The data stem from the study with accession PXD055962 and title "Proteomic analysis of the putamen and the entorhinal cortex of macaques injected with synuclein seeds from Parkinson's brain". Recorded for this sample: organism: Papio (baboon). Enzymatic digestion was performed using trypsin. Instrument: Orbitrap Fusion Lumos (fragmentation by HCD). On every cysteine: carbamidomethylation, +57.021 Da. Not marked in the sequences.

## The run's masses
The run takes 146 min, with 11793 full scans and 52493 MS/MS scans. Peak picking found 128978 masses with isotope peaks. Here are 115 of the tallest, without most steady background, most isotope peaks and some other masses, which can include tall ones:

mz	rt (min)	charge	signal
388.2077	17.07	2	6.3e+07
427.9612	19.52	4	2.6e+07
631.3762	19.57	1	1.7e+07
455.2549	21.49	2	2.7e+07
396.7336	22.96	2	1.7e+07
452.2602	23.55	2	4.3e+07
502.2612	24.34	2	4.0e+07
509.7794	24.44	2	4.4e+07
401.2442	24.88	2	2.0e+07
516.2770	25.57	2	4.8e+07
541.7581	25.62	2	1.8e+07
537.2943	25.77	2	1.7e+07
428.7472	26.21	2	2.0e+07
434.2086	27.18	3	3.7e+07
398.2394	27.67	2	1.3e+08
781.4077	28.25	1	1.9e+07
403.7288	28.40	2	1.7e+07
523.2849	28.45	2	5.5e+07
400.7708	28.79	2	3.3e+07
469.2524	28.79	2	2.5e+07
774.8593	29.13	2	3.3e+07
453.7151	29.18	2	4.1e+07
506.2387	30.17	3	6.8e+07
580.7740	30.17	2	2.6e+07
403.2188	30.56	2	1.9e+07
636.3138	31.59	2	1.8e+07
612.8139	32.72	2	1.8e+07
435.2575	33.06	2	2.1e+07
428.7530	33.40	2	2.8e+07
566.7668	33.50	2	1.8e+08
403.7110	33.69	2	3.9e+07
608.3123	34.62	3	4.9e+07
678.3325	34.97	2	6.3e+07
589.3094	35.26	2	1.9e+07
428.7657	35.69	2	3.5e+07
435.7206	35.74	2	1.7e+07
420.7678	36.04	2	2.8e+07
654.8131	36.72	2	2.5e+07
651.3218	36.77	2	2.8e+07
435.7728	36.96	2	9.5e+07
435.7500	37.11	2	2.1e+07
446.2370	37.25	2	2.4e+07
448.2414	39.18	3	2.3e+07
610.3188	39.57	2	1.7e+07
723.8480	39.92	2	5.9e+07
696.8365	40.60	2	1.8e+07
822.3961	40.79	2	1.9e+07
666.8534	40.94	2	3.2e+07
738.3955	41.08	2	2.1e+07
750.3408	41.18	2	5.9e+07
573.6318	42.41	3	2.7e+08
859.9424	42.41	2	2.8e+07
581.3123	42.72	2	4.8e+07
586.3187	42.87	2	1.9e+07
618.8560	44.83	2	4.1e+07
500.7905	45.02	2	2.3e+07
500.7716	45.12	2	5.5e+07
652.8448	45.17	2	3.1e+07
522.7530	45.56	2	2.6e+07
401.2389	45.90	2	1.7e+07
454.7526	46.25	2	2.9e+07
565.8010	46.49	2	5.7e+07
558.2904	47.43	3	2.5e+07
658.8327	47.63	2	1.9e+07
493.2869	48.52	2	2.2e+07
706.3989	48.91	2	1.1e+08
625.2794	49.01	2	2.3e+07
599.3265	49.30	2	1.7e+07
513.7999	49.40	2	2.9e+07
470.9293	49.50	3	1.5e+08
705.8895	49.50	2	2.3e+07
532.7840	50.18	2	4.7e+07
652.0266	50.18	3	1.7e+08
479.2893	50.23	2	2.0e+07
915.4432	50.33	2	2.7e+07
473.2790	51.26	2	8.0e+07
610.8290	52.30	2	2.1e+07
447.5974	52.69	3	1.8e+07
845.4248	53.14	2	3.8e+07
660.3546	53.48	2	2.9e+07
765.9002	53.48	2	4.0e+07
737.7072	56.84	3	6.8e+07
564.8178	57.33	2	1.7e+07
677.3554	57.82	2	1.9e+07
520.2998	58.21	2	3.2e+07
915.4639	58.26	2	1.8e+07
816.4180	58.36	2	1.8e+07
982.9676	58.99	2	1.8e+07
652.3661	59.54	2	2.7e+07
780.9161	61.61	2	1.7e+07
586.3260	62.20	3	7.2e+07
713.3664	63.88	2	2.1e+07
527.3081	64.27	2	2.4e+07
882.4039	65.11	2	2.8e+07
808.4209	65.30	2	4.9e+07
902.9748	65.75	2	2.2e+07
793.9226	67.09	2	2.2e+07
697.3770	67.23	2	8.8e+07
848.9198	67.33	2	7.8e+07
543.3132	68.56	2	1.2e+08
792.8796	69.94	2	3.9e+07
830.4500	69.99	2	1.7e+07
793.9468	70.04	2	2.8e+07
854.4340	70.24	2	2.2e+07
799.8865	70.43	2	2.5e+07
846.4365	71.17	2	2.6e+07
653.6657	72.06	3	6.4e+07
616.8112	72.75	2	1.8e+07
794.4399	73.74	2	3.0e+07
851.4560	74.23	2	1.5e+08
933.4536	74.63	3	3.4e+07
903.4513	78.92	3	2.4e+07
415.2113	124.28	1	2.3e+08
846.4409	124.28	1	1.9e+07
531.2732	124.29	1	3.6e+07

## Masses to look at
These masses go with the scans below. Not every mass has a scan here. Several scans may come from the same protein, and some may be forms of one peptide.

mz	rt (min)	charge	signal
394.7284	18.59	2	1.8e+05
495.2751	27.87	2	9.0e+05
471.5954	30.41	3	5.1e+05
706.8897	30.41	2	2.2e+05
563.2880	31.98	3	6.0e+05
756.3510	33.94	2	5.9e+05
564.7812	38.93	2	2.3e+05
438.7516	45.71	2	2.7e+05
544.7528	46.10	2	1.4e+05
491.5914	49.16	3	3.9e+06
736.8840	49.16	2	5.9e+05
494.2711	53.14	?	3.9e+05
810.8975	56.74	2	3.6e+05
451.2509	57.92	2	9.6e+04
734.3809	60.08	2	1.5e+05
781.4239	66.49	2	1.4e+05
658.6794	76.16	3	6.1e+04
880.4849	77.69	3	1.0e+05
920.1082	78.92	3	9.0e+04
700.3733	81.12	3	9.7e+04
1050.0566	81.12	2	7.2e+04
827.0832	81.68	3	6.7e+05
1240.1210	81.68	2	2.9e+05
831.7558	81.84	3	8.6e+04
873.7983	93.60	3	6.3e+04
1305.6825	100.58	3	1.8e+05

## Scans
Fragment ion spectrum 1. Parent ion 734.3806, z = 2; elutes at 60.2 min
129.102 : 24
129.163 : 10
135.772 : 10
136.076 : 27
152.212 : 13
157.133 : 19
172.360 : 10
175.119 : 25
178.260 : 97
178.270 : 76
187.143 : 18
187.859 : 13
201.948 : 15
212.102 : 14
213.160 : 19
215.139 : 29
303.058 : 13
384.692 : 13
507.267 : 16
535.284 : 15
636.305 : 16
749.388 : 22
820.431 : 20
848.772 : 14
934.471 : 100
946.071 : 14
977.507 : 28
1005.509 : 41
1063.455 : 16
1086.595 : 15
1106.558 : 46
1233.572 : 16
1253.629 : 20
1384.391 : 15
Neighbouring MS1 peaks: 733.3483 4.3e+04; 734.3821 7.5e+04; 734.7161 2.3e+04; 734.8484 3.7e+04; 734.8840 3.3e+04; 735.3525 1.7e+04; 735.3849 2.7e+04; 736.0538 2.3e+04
Interpreted peaks:
- y1, 175.119
- y4, 507.267
- y5, 636.305
- y6, 749.388
- y7, 820.431
- y9, 934.471
- y10, 1005.509
- y11, 1106.558
- y12, 1253.629
- b2, 215.139
- a2, 187.143
Best candidate: LTFTAGGAIEFGQR [near certain]
Protein: WW domain binding protein 2 (WBP2, A0A096NSZ1, Papio anubis)

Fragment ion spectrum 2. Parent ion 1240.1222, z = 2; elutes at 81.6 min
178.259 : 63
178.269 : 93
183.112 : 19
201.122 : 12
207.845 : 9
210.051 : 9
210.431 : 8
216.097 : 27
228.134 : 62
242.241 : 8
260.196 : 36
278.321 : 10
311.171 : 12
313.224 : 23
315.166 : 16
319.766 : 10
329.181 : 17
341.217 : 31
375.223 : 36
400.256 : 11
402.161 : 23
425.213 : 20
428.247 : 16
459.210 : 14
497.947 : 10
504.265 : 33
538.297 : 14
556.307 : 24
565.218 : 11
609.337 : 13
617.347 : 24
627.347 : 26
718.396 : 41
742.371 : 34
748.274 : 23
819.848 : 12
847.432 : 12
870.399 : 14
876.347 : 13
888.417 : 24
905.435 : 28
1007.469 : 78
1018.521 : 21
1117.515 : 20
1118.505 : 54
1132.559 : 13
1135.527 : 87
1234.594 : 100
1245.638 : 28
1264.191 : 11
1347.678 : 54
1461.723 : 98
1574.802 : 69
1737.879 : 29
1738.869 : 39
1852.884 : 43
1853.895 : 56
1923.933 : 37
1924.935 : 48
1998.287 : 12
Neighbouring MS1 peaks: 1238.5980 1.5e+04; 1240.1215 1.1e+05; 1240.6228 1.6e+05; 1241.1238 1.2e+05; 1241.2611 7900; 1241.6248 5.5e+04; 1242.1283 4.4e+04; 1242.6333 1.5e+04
Interpreted peaks:
- y2, 260.196
- y3, 375.223
- y4, 504.265
- y5, 617.347
- y6, 718.396
- y7, 847.432
- y8, 1007.469
- y9, 1135.527
- y10, 1234.594
- y11, 1347.678
- y12, 1461.723
- y13, 1574.802
- y14, 1737.879
- y15, 1852.884
- y16, 1923.933
- b3, 228.134
- b4, 341.217
- b5, 428.247
- b6, 556.307
- b7, 627.347
- b8, 742.371
- b9, 905.435
- b10, 1018.521
- b11, 1132.559
- b12, 1245.638
- y9-H2O, 1117.515
- y9-NH3, 1118.505
- b6-H2O, 538.297
- b7-H2O, 609.337
- a4, 313.224
- a5, 400.256
- int(LS-H2O), 183.112
- int(LS), 201.122
- int(SQ), 216.097
- int(LSQ-H2O), 311.171
- int(LSQ), 329.181
- int(SQAD), 402.161
- int(TLED), 459.210
- y14 isotope, 1738.869
- y15 isotope, 1853.895
- y16 isotope, 1924.935
Best candidate: AGVLSQADYLNLVQCETLEDLK [near certain]
Protein: V-type proton ATPase subunit (ATP6V0D1, A0A2I3MGE8, Papio anubis)

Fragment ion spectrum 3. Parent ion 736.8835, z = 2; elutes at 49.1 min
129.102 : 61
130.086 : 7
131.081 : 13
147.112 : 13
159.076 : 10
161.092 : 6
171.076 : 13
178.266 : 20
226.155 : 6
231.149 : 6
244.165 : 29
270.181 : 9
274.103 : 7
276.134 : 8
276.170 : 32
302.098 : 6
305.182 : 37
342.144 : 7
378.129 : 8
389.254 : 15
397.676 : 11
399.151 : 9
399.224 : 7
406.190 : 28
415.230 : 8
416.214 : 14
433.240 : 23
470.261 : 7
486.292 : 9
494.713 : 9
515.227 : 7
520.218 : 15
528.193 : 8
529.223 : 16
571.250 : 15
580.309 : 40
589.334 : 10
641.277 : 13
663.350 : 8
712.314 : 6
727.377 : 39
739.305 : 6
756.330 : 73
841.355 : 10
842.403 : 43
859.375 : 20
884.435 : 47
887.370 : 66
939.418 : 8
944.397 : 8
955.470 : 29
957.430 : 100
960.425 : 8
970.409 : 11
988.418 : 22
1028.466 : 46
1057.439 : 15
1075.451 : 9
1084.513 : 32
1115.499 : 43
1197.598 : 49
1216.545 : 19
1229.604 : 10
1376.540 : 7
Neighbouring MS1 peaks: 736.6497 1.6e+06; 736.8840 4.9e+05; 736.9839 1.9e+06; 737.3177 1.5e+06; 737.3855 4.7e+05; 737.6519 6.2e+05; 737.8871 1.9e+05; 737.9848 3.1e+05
Interpreted peaks:
- y1, 147.112
- y2, 244.165
- y4, 486.292
- y8, 884.435
- y9, 955.470
- y10, 1084.513
- y11, 1197.598
- y12^2+, 663.350
- b2, 276.170
- b3, 389.254
- b5, 589.334
- b11, 1229.604
- y1-H2O, 129.102
- y1-NH3, 130.086
- y2-H2O, 226.155
- int(DAD), 302.098
- int(PDAD), 399.151
- int(PDADE), 528.193
- int(PDADEL), 641.277
Best candidate: FKLEAPDADELPK [near certain]
Protein: Aconitate hydratase, mitochondrial (ACO2, A0A096NKA9, Papio anubis)

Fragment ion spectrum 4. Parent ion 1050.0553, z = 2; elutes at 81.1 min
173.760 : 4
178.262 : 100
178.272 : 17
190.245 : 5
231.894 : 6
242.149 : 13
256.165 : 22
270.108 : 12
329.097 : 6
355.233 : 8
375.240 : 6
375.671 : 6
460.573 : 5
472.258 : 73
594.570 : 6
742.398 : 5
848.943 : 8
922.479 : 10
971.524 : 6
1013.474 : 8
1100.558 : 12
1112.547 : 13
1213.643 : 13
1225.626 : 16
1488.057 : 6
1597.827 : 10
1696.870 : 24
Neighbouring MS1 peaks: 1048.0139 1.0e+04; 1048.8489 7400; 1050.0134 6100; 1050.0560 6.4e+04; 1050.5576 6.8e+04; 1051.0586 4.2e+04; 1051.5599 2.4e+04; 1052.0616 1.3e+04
Interpreted peaks:
- y4, 472.258
- y9, 971.524
- y10, 1100.558
- y11, 1213.643
- y16, 1696.870
- y16^2+, 848.943
- y17^2+, 922.479
- b3, 256.165
- int(PGD), 270.108
Best candidate: AAIFPGDTILETGEVIPPMK [very likely]
Protein: NADH dehydrogenase [ubiquinone] 1 beta subcomplex subunit 6 (TOPORS, A0A096P1D6, Papio anubis)

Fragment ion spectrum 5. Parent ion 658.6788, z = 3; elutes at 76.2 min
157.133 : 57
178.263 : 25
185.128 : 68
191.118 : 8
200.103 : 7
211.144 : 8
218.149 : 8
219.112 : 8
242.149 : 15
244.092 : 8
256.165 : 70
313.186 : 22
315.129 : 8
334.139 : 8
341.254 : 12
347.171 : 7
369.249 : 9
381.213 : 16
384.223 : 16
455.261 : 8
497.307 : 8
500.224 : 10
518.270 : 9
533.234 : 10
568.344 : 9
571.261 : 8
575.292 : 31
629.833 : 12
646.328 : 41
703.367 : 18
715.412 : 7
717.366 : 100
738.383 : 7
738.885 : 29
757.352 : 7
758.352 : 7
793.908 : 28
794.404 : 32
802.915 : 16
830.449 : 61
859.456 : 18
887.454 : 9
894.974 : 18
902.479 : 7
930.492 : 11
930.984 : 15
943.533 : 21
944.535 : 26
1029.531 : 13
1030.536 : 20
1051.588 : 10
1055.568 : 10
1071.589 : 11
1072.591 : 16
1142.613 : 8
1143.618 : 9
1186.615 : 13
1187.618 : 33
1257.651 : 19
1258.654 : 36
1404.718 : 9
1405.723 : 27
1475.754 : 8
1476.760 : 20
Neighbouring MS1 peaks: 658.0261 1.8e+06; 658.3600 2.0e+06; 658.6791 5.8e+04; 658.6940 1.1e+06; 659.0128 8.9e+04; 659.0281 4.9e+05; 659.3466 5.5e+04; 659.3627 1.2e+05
Interpreted peaks:
- y9, 1051.588
- y14^2+, 830.449
- y16^2+, 887.454
- y17^2+, 930.984
Best candidate: LSGGGDWHIAYVLLYGPR [toss-up]
Protein: Ubiquitin carboxyl-terminal hydrolase (USP14, A0A8I5NBP1, Papio anubis), if the peptide is right
Probable co-eluting peptide: IAALQAFADQLIAAGHYAK, 3+, precursor 658.02. Ions: b2 185.128, y2 218.149, b3 256.165, b4 369.249, y3 381.213, b5 497.307, y4 518.270, b6 568.344, y5 575.292, y6 646.328, b7 715.412, y7 717.366, y9 943.533, b10 1029.531, y10 1071.589, b11 1142.613, y11 1186.615, y12 1257.651, y13 1404.718

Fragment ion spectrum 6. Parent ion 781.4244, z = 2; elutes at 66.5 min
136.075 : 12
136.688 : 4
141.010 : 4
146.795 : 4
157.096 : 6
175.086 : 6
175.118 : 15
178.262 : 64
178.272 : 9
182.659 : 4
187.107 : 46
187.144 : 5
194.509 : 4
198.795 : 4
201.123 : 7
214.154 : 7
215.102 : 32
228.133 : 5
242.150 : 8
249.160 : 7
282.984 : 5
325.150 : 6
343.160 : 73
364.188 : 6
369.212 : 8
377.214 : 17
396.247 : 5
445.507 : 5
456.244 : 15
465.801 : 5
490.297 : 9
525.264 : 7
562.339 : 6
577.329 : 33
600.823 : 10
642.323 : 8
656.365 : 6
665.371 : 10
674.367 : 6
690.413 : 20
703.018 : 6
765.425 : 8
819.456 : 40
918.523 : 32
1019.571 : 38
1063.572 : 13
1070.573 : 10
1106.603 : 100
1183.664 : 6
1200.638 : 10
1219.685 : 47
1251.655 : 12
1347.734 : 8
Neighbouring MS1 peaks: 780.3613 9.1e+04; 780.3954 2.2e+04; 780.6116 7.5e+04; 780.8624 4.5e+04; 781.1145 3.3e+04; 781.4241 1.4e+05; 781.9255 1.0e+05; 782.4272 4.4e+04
Interpreted peaks:
- y1, 175.118
- y3, 377.214
- y4, 490.297
- y5, 577.329
- y6, 690.413
- y7, 819.456
- y8, 918.523
- y9, 1019.571
- y10, 1106.603
- y11, 1219.685
- y12, 1347.734
- b2, 215.102
- b3, 343.160
- b4, 456.244
- y12-H2O^2+, 665.371
- b3-H2O, 325.150
- b5-H2O, 525.264
- a2, 187.107
- int(LS), 201.123
- int(QL-CO), 214.154
- int(VQ), 228.133
- int(QL), 242.150
Best candidate: DVQLSTVELSITTR [near certain]
Protein: Acylglycerol kinase, mitochondrial (AGK, A0A096NFB7, Papio anubis)

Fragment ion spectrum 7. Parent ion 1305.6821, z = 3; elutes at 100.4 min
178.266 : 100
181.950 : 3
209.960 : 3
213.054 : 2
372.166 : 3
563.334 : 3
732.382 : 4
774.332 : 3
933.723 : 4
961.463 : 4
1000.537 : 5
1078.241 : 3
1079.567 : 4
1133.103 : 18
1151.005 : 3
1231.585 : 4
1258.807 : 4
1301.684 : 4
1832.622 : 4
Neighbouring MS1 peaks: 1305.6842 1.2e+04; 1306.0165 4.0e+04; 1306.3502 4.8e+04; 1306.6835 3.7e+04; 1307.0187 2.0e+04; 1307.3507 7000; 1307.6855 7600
Interpreted peaks:
- y10, 1000.537
- y22^2+, 1133.103
- b9, 961.463
- b13, 1301.684
Best candidate: FLEEVGSQALVAGSYVPPSTVLQQIDSVANADIINAAK [toss-up]
Protein: Cytochrome b-c1 complex subunit 2, mitochondrial (UQCRC2, A0A096NHA5, Papio anubis), if the peptide is right

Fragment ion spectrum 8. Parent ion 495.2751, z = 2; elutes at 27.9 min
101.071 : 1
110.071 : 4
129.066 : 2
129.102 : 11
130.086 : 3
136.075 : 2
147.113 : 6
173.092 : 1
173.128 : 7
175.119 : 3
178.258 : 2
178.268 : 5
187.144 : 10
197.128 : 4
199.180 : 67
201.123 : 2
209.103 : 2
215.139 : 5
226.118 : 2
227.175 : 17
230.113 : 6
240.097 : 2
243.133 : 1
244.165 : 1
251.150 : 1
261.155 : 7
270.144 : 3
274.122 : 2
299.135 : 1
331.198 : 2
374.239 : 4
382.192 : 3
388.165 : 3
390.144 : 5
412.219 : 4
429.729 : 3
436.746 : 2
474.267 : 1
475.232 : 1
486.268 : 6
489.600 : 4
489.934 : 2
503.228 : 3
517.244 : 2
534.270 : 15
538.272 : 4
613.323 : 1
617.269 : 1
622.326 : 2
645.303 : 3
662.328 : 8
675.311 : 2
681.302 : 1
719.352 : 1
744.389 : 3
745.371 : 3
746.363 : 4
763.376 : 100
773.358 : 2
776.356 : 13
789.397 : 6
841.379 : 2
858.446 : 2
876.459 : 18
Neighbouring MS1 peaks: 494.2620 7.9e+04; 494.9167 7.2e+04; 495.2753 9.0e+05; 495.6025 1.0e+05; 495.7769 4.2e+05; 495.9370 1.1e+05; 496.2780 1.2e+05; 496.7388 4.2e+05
Interpreted peaks:
- y1, 147.113
- y2, 261.155
- y3, 374.239
- y4, 534.270
- y5, 662.328
- y6, 763.376
- y6^2+, 382.192
- y7, 876.459
- b2, 227.175
- y1-H2O, 129.102
- y1-NH3, 130.086
- y4-NH3, 517.244
- y5-NH3, 645.303
- y6-H2O, 745.371
- y7-H2O, 858.446
- y7-H2O^2+, 429.729
- a2, 199.180
- p-H2O^2+, 486.268
- int(IT-CO), 187.144
- int(IT-H2O), 197.128
- int(IT), 215.139
- int(TQ), 230.113
- int(CL), 274.122
- int(CLN), 388.165
- int(TQC), 390.144
- int(ITQC), 503.228
- imm Q, 101.071
Best candidate: IITQCLNK [near certain]
Protein: NADH dehydrogenase [ubiquinone] iron-sulfur protein 2, mitochondrial (NDUFS2, A0A096NQK6, Papio anubis)

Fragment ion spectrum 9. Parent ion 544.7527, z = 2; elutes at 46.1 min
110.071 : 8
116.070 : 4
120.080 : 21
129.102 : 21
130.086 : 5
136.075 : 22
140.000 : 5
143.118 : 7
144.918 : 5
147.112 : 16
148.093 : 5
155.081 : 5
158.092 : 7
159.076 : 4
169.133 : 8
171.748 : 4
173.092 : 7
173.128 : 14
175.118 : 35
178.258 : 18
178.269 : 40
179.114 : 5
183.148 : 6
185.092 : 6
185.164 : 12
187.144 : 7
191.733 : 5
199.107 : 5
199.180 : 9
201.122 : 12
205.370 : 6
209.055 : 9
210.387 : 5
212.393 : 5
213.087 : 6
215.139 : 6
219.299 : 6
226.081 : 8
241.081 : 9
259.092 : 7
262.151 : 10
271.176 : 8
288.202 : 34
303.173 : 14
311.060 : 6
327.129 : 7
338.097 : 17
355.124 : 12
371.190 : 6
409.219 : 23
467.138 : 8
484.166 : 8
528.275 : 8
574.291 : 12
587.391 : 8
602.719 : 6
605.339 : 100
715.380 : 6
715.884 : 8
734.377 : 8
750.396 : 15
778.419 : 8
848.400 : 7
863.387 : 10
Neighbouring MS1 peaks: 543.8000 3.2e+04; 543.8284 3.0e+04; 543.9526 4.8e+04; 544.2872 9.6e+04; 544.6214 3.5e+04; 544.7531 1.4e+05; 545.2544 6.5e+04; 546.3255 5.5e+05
Interpreted peaks:
- y1, 175.118
- y2, 262.151
- y3, 409.219
- y5, 605.339
- y5^2+, 303.173
- y6, 734.377
- b2, 226.081
- b3, 355.124
- b4, 484.166
- y1-NH3, 158.092
- b2-NH3, 209.055
- b3-NH3, 338.097
- b4-NH3, 467.138
- a3, 327.129
- imm F, 120.080
Best candidate: [Gln->pyro-Glu]-QNEEPVFSR [near certain]
Protein: Dipeptidyl peptidase like 10 (DPP10, A0A2I3N9R2, Papio anubis)

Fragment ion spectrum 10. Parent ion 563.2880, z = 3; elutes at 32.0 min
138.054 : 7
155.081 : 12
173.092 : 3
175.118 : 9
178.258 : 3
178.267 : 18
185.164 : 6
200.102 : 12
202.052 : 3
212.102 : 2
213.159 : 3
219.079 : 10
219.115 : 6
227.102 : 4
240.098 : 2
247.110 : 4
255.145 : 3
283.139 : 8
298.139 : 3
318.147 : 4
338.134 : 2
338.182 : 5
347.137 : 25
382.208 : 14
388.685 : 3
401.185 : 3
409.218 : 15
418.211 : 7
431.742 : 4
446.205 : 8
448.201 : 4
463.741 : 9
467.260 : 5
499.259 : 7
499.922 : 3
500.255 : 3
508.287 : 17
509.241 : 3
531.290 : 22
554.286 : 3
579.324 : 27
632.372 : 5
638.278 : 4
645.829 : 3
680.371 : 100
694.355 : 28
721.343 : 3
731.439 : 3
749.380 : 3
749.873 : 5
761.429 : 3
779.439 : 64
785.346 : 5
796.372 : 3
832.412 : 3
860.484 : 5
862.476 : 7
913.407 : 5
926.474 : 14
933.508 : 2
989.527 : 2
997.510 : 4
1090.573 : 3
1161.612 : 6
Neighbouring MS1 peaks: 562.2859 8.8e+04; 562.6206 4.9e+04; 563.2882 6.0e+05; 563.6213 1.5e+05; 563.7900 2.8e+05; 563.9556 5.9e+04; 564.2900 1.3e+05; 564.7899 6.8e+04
Interpreted peaks:
- y1, 175.118
- y5, 632.372
- y6, 731.439
- y7, 860.484
- y8, 989.527
- y9, 1090.573
- y10, 1161.612
- y11^2+, 645.829
- y12^2+, 694.355
- b2, 173.092
- y13-H2O^2+, 749.380
- y13-NH3^2+, 749.873
- b2-H2O, 155.081
- b3-H2O, 283.139
- b5-H2O, 509.241
Best candidate: ATQPEATEEVTDLKR [near certain]
Protein: Shootin-1 (SHTN1, A0A096NTV1, Papio anubis)

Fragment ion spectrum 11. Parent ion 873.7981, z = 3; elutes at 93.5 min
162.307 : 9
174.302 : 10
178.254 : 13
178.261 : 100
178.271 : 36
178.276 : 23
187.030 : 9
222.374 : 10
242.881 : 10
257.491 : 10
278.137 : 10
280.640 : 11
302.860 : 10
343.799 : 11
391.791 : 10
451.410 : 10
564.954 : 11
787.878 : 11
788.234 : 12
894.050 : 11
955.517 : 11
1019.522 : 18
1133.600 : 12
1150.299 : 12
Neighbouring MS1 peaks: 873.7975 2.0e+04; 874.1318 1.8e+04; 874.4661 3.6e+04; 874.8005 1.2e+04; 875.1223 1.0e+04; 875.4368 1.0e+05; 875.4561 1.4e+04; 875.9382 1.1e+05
Interpreted peaks: none made
Best candidate: no reliable match

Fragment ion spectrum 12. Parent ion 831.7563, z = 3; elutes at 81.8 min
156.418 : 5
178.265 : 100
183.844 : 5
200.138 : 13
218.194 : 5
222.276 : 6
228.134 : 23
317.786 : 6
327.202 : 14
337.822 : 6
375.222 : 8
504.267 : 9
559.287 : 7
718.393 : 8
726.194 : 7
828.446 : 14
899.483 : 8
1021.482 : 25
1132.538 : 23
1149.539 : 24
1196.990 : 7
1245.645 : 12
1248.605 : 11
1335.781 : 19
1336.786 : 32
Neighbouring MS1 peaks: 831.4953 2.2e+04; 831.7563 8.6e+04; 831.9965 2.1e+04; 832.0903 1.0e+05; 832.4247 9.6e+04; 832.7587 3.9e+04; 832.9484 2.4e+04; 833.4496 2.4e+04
Interpreted peaks:
- y3, 375.222
- y4, 504.267
- y6, 718.393
- y8, 1021.482
- y9, 1149.539
- y10, 1248.605
- b3, 228.134
- b12, 1245.645
- a3, 200.138
- int(NLV), 327.202
Best candidate: AGVLSQADYLNLVQCE[Methyl]TLEDLK [toss-up]
Protein: V-type proton ATPase subunit (ATP6V0D1, A0A2I3MGE8, Papio anubis), if the peptide is right

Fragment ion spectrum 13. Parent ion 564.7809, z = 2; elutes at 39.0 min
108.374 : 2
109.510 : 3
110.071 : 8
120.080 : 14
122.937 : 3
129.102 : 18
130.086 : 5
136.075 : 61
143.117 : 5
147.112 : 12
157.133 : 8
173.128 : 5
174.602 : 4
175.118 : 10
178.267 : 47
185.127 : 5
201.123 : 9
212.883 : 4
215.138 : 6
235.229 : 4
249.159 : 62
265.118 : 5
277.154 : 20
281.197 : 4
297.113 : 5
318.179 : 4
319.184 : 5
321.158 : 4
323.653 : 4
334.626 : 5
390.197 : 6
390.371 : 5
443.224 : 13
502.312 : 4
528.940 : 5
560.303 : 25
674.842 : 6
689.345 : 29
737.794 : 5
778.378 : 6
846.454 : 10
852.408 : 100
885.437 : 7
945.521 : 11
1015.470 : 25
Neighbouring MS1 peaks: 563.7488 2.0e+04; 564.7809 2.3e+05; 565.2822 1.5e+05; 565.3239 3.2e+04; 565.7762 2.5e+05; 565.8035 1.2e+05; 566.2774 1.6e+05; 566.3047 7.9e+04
Interpreted peaks:
- y1, 147.112
- y3, 390.197
- y5, 560.303
- y6, 689.345
- y7, 852.408
- y8, 1015.470
- b2, 277.154
- y1-H2O, 129.102
- y1-NH3, 130.086
- a2, 249.159
- imm Y, 136.075
Best candidate: LYYEGLQDK [near certain]
Protein: Hepatocyte growth factor-regulated tyrosine kinase substrate (HGS, A0A8I5N4Z9, Papio anubis)

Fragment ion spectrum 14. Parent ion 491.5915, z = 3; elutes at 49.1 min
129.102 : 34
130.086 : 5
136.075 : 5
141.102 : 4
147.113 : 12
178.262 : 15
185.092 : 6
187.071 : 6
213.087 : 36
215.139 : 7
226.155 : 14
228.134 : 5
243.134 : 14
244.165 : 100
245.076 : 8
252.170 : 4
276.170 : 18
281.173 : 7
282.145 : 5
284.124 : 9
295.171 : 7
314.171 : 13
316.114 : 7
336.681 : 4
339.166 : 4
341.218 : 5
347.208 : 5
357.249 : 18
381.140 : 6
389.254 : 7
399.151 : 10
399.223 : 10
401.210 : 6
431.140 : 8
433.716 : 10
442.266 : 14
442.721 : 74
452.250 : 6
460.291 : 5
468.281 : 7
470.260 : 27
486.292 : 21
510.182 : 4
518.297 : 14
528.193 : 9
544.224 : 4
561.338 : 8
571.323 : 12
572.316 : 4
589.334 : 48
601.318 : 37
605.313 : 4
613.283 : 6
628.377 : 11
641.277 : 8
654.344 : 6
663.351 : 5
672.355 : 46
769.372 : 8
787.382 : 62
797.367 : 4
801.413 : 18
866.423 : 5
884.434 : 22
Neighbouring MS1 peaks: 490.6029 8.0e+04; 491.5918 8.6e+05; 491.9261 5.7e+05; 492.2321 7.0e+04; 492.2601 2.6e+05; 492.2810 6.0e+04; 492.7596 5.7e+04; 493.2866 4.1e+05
The same neutral mass as scan 3, in a different charge state and at about the same time. The peaks in common include that scan's b2, b3, b5, y1, y2, y4, y8 and y12^2+.
Interpreted peaks:
- y1, 147.113
- y2, 244.165
- y3, 357.249
- y4, 486.292
- y5, 601.318
- y6, 672.355
- y6^2+, 336.681
- y7, 787.382
- y8, 884.434
- y8^2+, 442.721
- y12^2+, 663.351
- b2, 276.170
- b3, 389.254
- b4, 518.297
- b5, 589.334
- b5^2+, 295.171
- b7, 801.413
- b7^2+, 401.210
- y1-H2O, 129.102
- y1-NH3, 130.086
- y2-H2O, 226.155
- y4-H2O, 468.281
- y6-H2O, 654.344
- y7-H2O, 769.372
- y8-H2O, 866.423
- y8-H2O^2+, 433.716
- b5-H2O, 571.323
- a5, 561.338
- int(PD-CO), 185.092
- int(DA), 187.071
- int(PD), 213.087
- int(LE-CO), 215.139
- int(LE), 243.134
- int(DE), 245.076
- int(APD), 284.124
- int(LEA), 314.171
- int(ADE), 316.114
- int(PDAD), 399.151
- int(DADE), 431.140
- int(KLEA), 442.266
- int(PDADE), 528.193
- int(PDADEL), 641.277
Best candidate: FKLEAPDADELPK [near certain]
Protein: Aconitate hydratase, mitochondrial (ACO2, A0A096NKA9, Papio anubis)

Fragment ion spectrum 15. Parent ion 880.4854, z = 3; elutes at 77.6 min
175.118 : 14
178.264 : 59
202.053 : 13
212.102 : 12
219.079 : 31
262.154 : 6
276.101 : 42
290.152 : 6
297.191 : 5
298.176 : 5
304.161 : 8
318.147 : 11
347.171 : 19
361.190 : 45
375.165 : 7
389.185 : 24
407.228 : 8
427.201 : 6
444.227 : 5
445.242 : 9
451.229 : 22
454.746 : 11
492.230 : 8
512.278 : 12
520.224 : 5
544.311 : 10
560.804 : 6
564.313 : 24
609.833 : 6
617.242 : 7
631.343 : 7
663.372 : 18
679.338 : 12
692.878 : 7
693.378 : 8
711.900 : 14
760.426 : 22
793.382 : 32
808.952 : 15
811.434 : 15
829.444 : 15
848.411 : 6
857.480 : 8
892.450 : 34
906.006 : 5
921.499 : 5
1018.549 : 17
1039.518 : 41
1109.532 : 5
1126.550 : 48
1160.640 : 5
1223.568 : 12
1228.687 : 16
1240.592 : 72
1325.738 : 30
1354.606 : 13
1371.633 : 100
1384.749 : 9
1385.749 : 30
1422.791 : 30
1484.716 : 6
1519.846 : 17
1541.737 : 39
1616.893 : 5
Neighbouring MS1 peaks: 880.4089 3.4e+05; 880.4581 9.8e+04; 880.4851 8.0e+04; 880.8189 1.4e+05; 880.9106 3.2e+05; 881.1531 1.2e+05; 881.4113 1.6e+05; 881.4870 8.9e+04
Interpreted peaks:
- y1, 175.118
- y9, 921.499
- y10, 1018.549
- y12, 1228.687
- y13, 1325.738
- y13^2+, 663.372
- y14, 1422.791
- y14^2+, 711.900
- y15, 1519.846
- y15^2+, 760.426
- y16, 1616.893
- y16^2+, 808.952
- y17^2+, 857.480
- y18^2+, 906.006
- b3, 298.176
- b4, 445.242
- b5, 544.311
- b6, 631.343
- b8, 829.444
- b8-H2O, 811.434
Best candidate: TPVFVSPTPPPPPPPLPSALSTSSLR [near certain]
Protein: Wiskott-Aldrich syndrome protein family member (WASF1, A0A096NQI7, Papio anubis)

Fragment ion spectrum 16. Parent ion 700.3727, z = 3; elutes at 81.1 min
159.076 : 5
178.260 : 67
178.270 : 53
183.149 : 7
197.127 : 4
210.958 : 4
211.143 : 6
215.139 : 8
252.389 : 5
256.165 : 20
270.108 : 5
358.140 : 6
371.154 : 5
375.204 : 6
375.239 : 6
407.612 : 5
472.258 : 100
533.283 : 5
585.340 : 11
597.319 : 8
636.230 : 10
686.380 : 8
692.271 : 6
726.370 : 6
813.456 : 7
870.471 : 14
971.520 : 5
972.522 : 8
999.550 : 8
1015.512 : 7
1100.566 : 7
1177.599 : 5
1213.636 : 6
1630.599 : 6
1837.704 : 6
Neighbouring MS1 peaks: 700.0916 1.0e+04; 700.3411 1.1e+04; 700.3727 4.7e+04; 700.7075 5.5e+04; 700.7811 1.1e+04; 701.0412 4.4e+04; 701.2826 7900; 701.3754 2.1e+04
Same neutral mass as scan 4, at another charge and at about the same time. The peaks in common include scan 4's b3, y4, y9, y10 and y11.
Interpreted peaks:
- y3, 375.204
- y4, 472.258
- y5, 585.340
- y7, 813.456
- y8, 870.471
- y9, 971.520
- y10, 1100.566
- y11, 1213.636
- b3, 256.165
- b10, 999.550
- int(TG), 159.076
- int(IP-CO), 183.149
- int(TI-H2O), 197.127
- int(IP), 211.143
- int(TI), 215.139
- int(PGD), 270.108
- int(PGDT), 371.154
- int(PGDTIL), 597.319
Best candidate: AAIFPGDTILETGEVIPPMK [very likely]
Protein: NADH dehydrogenase [ubiquinone] 1 beta subcomplex subunit 6 (TOPORS, A0A096P1D6, Papio anubis)

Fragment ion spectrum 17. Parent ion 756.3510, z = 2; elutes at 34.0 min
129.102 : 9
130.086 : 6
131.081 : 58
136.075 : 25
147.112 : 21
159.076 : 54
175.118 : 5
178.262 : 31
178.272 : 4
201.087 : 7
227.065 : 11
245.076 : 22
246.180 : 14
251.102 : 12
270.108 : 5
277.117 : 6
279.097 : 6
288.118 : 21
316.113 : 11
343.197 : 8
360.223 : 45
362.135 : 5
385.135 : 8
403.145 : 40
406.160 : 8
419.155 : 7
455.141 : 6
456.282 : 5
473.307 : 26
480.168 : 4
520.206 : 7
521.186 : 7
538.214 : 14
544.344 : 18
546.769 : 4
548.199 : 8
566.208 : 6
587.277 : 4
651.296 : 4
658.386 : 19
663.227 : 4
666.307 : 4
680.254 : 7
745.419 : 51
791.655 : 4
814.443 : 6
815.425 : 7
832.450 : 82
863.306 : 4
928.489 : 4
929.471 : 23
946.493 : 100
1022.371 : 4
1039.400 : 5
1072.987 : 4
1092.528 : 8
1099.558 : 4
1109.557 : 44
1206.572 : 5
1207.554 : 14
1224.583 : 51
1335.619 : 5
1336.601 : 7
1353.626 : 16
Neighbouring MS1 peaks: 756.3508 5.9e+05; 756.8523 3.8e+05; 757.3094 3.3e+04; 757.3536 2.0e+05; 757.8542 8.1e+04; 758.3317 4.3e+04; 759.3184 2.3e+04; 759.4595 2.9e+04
Interpreted peaks:
- y1, 147.112
- y2, 246.180
- y3, 360.223
- y4, 473.307
- y5, 544.344
- y6, 658.386
- y7, 745.419
- y8, 832.450
- y9, 946.493
- y10, 1109.557
- y11, 1224.583
- y12, 1353.626
- b2, 159.076
- b3, 288.118
- b4, 403.145
- b5, 566.208
- b6, 680.254
- b10, 1039.400
- y1-H2O, 129.102
- y1-NH3, 130.086
- y3-NH3, 343.197
- y4-NH3, 456.282
- y8-H2O, 814.443
- y8-NH3, 815.425
- y9-H2O, 928.489
- y9-NH3, 929.471
- y10-NH3, 1092.528
- y10-NH3^2+, 546.769
- y11-H2O, 1206.572
- y11-NH3, 1207.554
- y12-H2O, 1335.619
- y12-NH3, 1336.601
- b3-H2O, 270.108
- b4-H2O, 385.135
- b5-H2O, 548.199
- b6-NH3, 663.227
- b10-NH3, 1022.371
- a2, 131.081
- a5, 538.214
- int(AE), 201.087
- int(ED-H2O), 227.065
- int(ED), 245.076
- int(DY-CO), 251.102
- int(DY), 279.097
- int(AED), 316.113
- int(DYNS), 480.168
- imm Y, 136.075
Best candidate: SAEDYNSSNALNVK [near certain]
Protein: non-specific serine/threonine protein kinase (PAK1, A0A8I5NR59, Papio anubis)

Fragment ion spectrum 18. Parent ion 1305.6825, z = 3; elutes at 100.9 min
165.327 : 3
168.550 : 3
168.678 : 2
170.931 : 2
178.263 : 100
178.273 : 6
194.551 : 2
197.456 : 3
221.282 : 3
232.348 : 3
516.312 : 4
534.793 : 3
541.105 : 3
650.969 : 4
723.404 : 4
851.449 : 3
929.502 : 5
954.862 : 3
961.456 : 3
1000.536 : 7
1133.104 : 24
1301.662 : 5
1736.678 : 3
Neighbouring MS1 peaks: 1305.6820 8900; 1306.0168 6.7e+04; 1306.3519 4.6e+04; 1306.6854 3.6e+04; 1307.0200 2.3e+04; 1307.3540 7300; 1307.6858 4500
Interpreted peaks:
- y5, 516.312
- y9, 929.502
- y10, 1000.536
- y22^2+, 1133.104
- b9, 961.456
- b13, 1301.662
Best candidate: FLEEVGSQALVAGSYVPPSTVLQQIDSVANADIINAAK [toss-up]
Protein: Cytochrome b-c1 complex subunit 2, mitochondrial (UQCRC2, A0A096NHA5, Papio anubis), if the peptide is right

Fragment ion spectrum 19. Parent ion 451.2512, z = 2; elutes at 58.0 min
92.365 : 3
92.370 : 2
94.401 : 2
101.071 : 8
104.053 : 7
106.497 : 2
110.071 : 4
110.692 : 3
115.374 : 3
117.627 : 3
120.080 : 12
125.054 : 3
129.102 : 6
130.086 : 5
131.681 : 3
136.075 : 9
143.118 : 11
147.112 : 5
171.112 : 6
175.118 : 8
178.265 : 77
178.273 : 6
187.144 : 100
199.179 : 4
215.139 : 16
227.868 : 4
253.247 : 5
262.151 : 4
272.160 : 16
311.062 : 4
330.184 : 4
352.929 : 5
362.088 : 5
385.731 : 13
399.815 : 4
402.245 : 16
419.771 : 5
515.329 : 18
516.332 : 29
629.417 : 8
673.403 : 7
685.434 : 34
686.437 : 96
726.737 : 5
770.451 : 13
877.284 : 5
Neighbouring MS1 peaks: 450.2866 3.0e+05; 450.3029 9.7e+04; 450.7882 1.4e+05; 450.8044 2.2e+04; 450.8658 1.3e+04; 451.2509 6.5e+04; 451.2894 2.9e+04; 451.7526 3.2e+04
Interpreted peaks: none made
Best candidate: unidentified

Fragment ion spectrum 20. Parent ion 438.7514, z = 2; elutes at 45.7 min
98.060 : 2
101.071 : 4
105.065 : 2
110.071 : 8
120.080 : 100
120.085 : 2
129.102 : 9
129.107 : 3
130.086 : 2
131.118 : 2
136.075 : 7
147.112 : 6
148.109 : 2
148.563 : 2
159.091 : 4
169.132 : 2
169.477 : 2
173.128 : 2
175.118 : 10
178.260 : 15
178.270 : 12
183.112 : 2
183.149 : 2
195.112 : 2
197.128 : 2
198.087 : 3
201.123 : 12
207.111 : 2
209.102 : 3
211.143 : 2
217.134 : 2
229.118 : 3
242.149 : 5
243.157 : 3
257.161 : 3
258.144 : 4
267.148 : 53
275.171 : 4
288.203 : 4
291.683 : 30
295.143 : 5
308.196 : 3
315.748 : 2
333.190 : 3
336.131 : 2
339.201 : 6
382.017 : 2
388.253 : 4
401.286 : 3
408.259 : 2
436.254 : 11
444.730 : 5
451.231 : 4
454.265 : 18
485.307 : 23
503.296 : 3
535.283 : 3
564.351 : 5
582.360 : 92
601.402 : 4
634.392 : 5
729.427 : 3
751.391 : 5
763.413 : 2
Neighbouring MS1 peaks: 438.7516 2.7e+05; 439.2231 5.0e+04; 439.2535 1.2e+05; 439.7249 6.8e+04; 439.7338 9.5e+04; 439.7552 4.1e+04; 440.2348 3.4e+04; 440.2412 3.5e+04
Interpreted peaks:
- y1, 147.112
- y2, 275.171
- y3, 388.253
- y4, 485.307
- y4^2+, 243.157
- y5, 582.360
- y5^2+, 291.683
- y6, 729.427
- b2, 295.143
- y1-H2O, 129.102
- y1-NH3, 130.086
- y2-H2O, 257.161
- y2-NH3, 258.144
- a2, 267.148
- int(PL-CO), 183.149
- int(PP), 195.112
- int(PL), 211.143
- int(LQ), 242.149
- int(PPL), 308.196
- int(PLQ), 339.201
- int(PPLQ), 436.254
- imm Q, 101.071
- imm F, 120.080
Best candidate: FFPPLQK [near certain]
Protein: 2,4-dienoyl-CoA reductase [(3E)-enoyl-CoA-producing], mitochondrial (DECR1, A0A2I3LF10, Papio anubis)

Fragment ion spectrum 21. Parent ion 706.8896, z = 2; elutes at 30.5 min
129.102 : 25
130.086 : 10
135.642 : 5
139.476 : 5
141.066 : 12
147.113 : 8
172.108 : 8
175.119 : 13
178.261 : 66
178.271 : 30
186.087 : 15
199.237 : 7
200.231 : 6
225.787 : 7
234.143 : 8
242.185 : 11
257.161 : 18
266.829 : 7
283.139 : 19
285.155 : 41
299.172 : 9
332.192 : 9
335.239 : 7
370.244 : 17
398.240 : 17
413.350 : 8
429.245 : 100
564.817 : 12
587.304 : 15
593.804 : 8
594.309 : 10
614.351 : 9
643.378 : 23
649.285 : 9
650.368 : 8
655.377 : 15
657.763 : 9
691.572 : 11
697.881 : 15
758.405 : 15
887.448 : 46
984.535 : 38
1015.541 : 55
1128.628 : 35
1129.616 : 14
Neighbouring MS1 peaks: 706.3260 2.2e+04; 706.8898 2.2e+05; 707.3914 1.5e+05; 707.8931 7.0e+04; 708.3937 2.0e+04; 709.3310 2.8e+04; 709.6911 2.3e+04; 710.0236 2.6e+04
Interpreted peaks:
- y1, 147.113
- y3, 332.192
- y4, 429.245
- y6, 643.378
- y7, 758.405
- y8, 887.448
- y9, 1015.541
- y10, 1128.628
- y10^2+, 564.817
- y11^2+, 614.351
- b3, 186.087
- b4, 285.155
- b5, 398.240
- b7, 655.377
- b10, 984.535
- y1-H2O, 129.102
- y1-NH3, 130.086
- y2-H2O, 257.161
- a5, 370.244
- p-H2O^2+, 697.881
- int(LK), 242.185
- int(PGQ), 283.139
Best candidate: GGAVLKEDTLPGQK [near certain]
Protein: Basigin (BSG, A0A2I3LHK2, Papio anubis)

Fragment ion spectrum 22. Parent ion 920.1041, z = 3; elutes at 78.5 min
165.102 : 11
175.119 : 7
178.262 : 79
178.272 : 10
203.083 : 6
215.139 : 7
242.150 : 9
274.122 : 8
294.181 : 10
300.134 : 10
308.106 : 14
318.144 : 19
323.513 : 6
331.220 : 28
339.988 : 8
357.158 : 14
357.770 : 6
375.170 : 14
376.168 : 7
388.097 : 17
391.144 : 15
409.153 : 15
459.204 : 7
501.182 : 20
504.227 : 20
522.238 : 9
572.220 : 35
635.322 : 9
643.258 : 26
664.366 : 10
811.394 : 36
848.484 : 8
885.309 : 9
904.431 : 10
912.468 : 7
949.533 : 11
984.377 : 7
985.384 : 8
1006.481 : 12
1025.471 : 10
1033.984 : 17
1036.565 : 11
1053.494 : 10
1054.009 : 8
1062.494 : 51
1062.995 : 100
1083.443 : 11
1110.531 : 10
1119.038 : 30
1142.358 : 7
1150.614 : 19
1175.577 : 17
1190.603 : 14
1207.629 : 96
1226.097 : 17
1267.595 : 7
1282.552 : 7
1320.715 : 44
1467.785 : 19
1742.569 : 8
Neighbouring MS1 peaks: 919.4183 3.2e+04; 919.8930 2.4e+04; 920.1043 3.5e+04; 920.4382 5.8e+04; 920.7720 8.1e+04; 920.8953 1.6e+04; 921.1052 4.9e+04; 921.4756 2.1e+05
Interpreted peaks:
- y1, 175.119
- y2, 331.220
- y13^2+, 811.394
- y15^2+, 904.431
- y18^2+, 1033.984
- y19^2+, 1062.494
- y20^2+, 1119.038
- y21^2+, 1175.577
- y22^2+, 1226.097
- b2, 308.106
- b3, 409.153
- b4, 522.238
- b5, 635.322
- y18-NH3^2+, 1025.471
- y19-H2O^2+, 1053.494
- y20-NH3^2+, 1110.531
- b3-H2O, 391.144
- b4-H2O, 504.227
- int(CTL-H2O), 357.158
- int(CTL), 375.170
- y19^2+ isotope, 1062.995
Best candidate: FCTLLGGTTADAMCPILEFE[Methyl]ADRR [long shot]; else FCTLLGGTTADAMCPILE[Methyl]FEADRR [long shot]; else FCTLLGGTTADAMCPILEFEAD[Methyl]RR [long shot]
Protein: V-type proton ATPase subunit (ATP6V0D1, A0A2I3MGE8, Papio anubis), if the peptide is right

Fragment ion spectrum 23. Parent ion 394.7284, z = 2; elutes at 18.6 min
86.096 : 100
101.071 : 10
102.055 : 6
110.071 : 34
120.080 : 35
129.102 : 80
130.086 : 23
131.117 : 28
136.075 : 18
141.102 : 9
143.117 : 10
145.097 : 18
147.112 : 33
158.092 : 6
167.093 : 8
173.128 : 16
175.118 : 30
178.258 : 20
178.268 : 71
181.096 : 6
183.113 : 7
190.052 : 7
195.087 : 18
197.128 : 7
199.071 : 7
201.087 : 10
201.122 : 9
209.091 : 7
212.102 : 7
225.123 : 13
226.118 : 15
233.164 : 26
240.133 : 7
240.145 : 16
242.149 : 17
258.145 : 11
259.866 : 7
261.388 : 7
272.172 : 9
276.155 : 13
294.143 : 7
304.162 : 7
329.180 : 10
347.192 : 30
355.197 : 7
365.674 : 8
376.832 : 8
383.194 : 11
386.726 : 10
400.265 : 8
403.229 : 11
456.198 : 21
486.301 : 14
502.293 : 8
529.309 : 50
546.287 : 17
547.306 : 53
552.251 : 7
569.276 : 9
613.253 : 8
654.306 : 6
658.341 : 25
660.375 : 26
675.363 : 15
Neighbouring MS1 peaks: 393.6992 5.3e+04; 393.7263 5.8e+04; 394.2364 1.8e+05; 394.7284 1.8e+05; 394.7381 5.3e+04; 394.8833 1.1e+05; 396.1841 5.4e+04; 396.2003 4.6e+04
Interpreted peaks:
- y1, 147.112
- y2, 276.155
- y3, 347.192
- y5, 547.306
- y6, 675.363
- b2, 242.149
- y1-H2O, 129.102
- y1-NH3, 130.086
- y2-H2O, 258.145
- y3-H2O, 329.180
- y6-NH3, 658.341
- b2-NH3, 225.123
- imm L/I, 86.096
- imm Q, 101.071
- imm E, 102.055
Best candidate: LQTVAEK [very likely]
Protein: DNA damage-binding protein 1 (DDB1, A0A096MLK1, Papio anubis)

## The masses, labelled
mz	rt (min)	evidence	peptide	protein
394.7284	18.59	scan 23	LQTVAEK	DDB1
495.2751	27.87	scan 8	IITQCLNK	NDUFS2
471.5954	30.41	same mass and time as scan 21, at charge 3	GGAVLKEDTLPGQK	BSG
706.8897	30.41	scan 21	GGAVLKEDTLPGQK	BSG
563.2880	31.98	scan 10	ATQPEATEEVTDLKR	SHTN1
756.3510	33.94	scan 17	SAEDYNSSNALNVK	PAK1
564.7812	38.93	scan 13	LYYEGLQDK	HGS
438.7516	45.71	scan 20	FFPPLQK	DECR1
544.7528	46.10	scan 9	[Gln->pyro-Glu]-QNEEPVFSR	DPP10
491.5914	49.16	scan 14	FKLEAPDADELPK	ACO2
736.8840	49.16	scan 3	FKLEAPDADELPK	ACO2
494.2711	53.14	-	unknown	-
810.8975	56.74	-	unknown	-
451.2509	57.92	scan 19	unknown	-
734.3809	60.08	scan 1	LTFTAGGAIEFGQR	WBP2
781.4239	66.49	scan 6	DVQLSTVELSITTR	AGK
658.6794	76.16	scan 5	LSGGGDWHIAYVLLYGPR (only a guess)	USP14, if the peptide is right
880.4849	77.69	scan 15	TPVFVSPTPPPPPPPLPSALSTSSLR	WASF1
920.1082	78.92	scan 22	FCTLLGGTTADAMCPILEFE[Methyl]ADRR (only a guess)	ATP6V0D1, if the peptide is right
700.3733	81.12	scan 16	AAIFPGDTILETGEVIPPMK	TOPORS
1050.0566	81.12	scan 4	AAIFPGDTILETGEVIPPMK	TOPORS
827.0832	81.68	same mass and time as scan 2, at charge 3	AGVLSQADYLNLVQCETLEDLK	ATP6V0D1
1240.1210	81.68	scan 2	AGVLSQADYLNLVQCETLEDLK	ATP6V0D1
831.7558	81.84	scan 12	AGVLSQADYLNLVQCE[Methyl]TLEDLK (only a guess)	ATP6V0D1, if the peptide is right
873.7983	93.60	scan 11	unknown	-
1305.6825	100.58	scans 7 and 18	FLEEVGSQALVAGSYVPPSTVLQQIDSVANADIINAAK (uncertain)	UQCRC2, if the peptide is right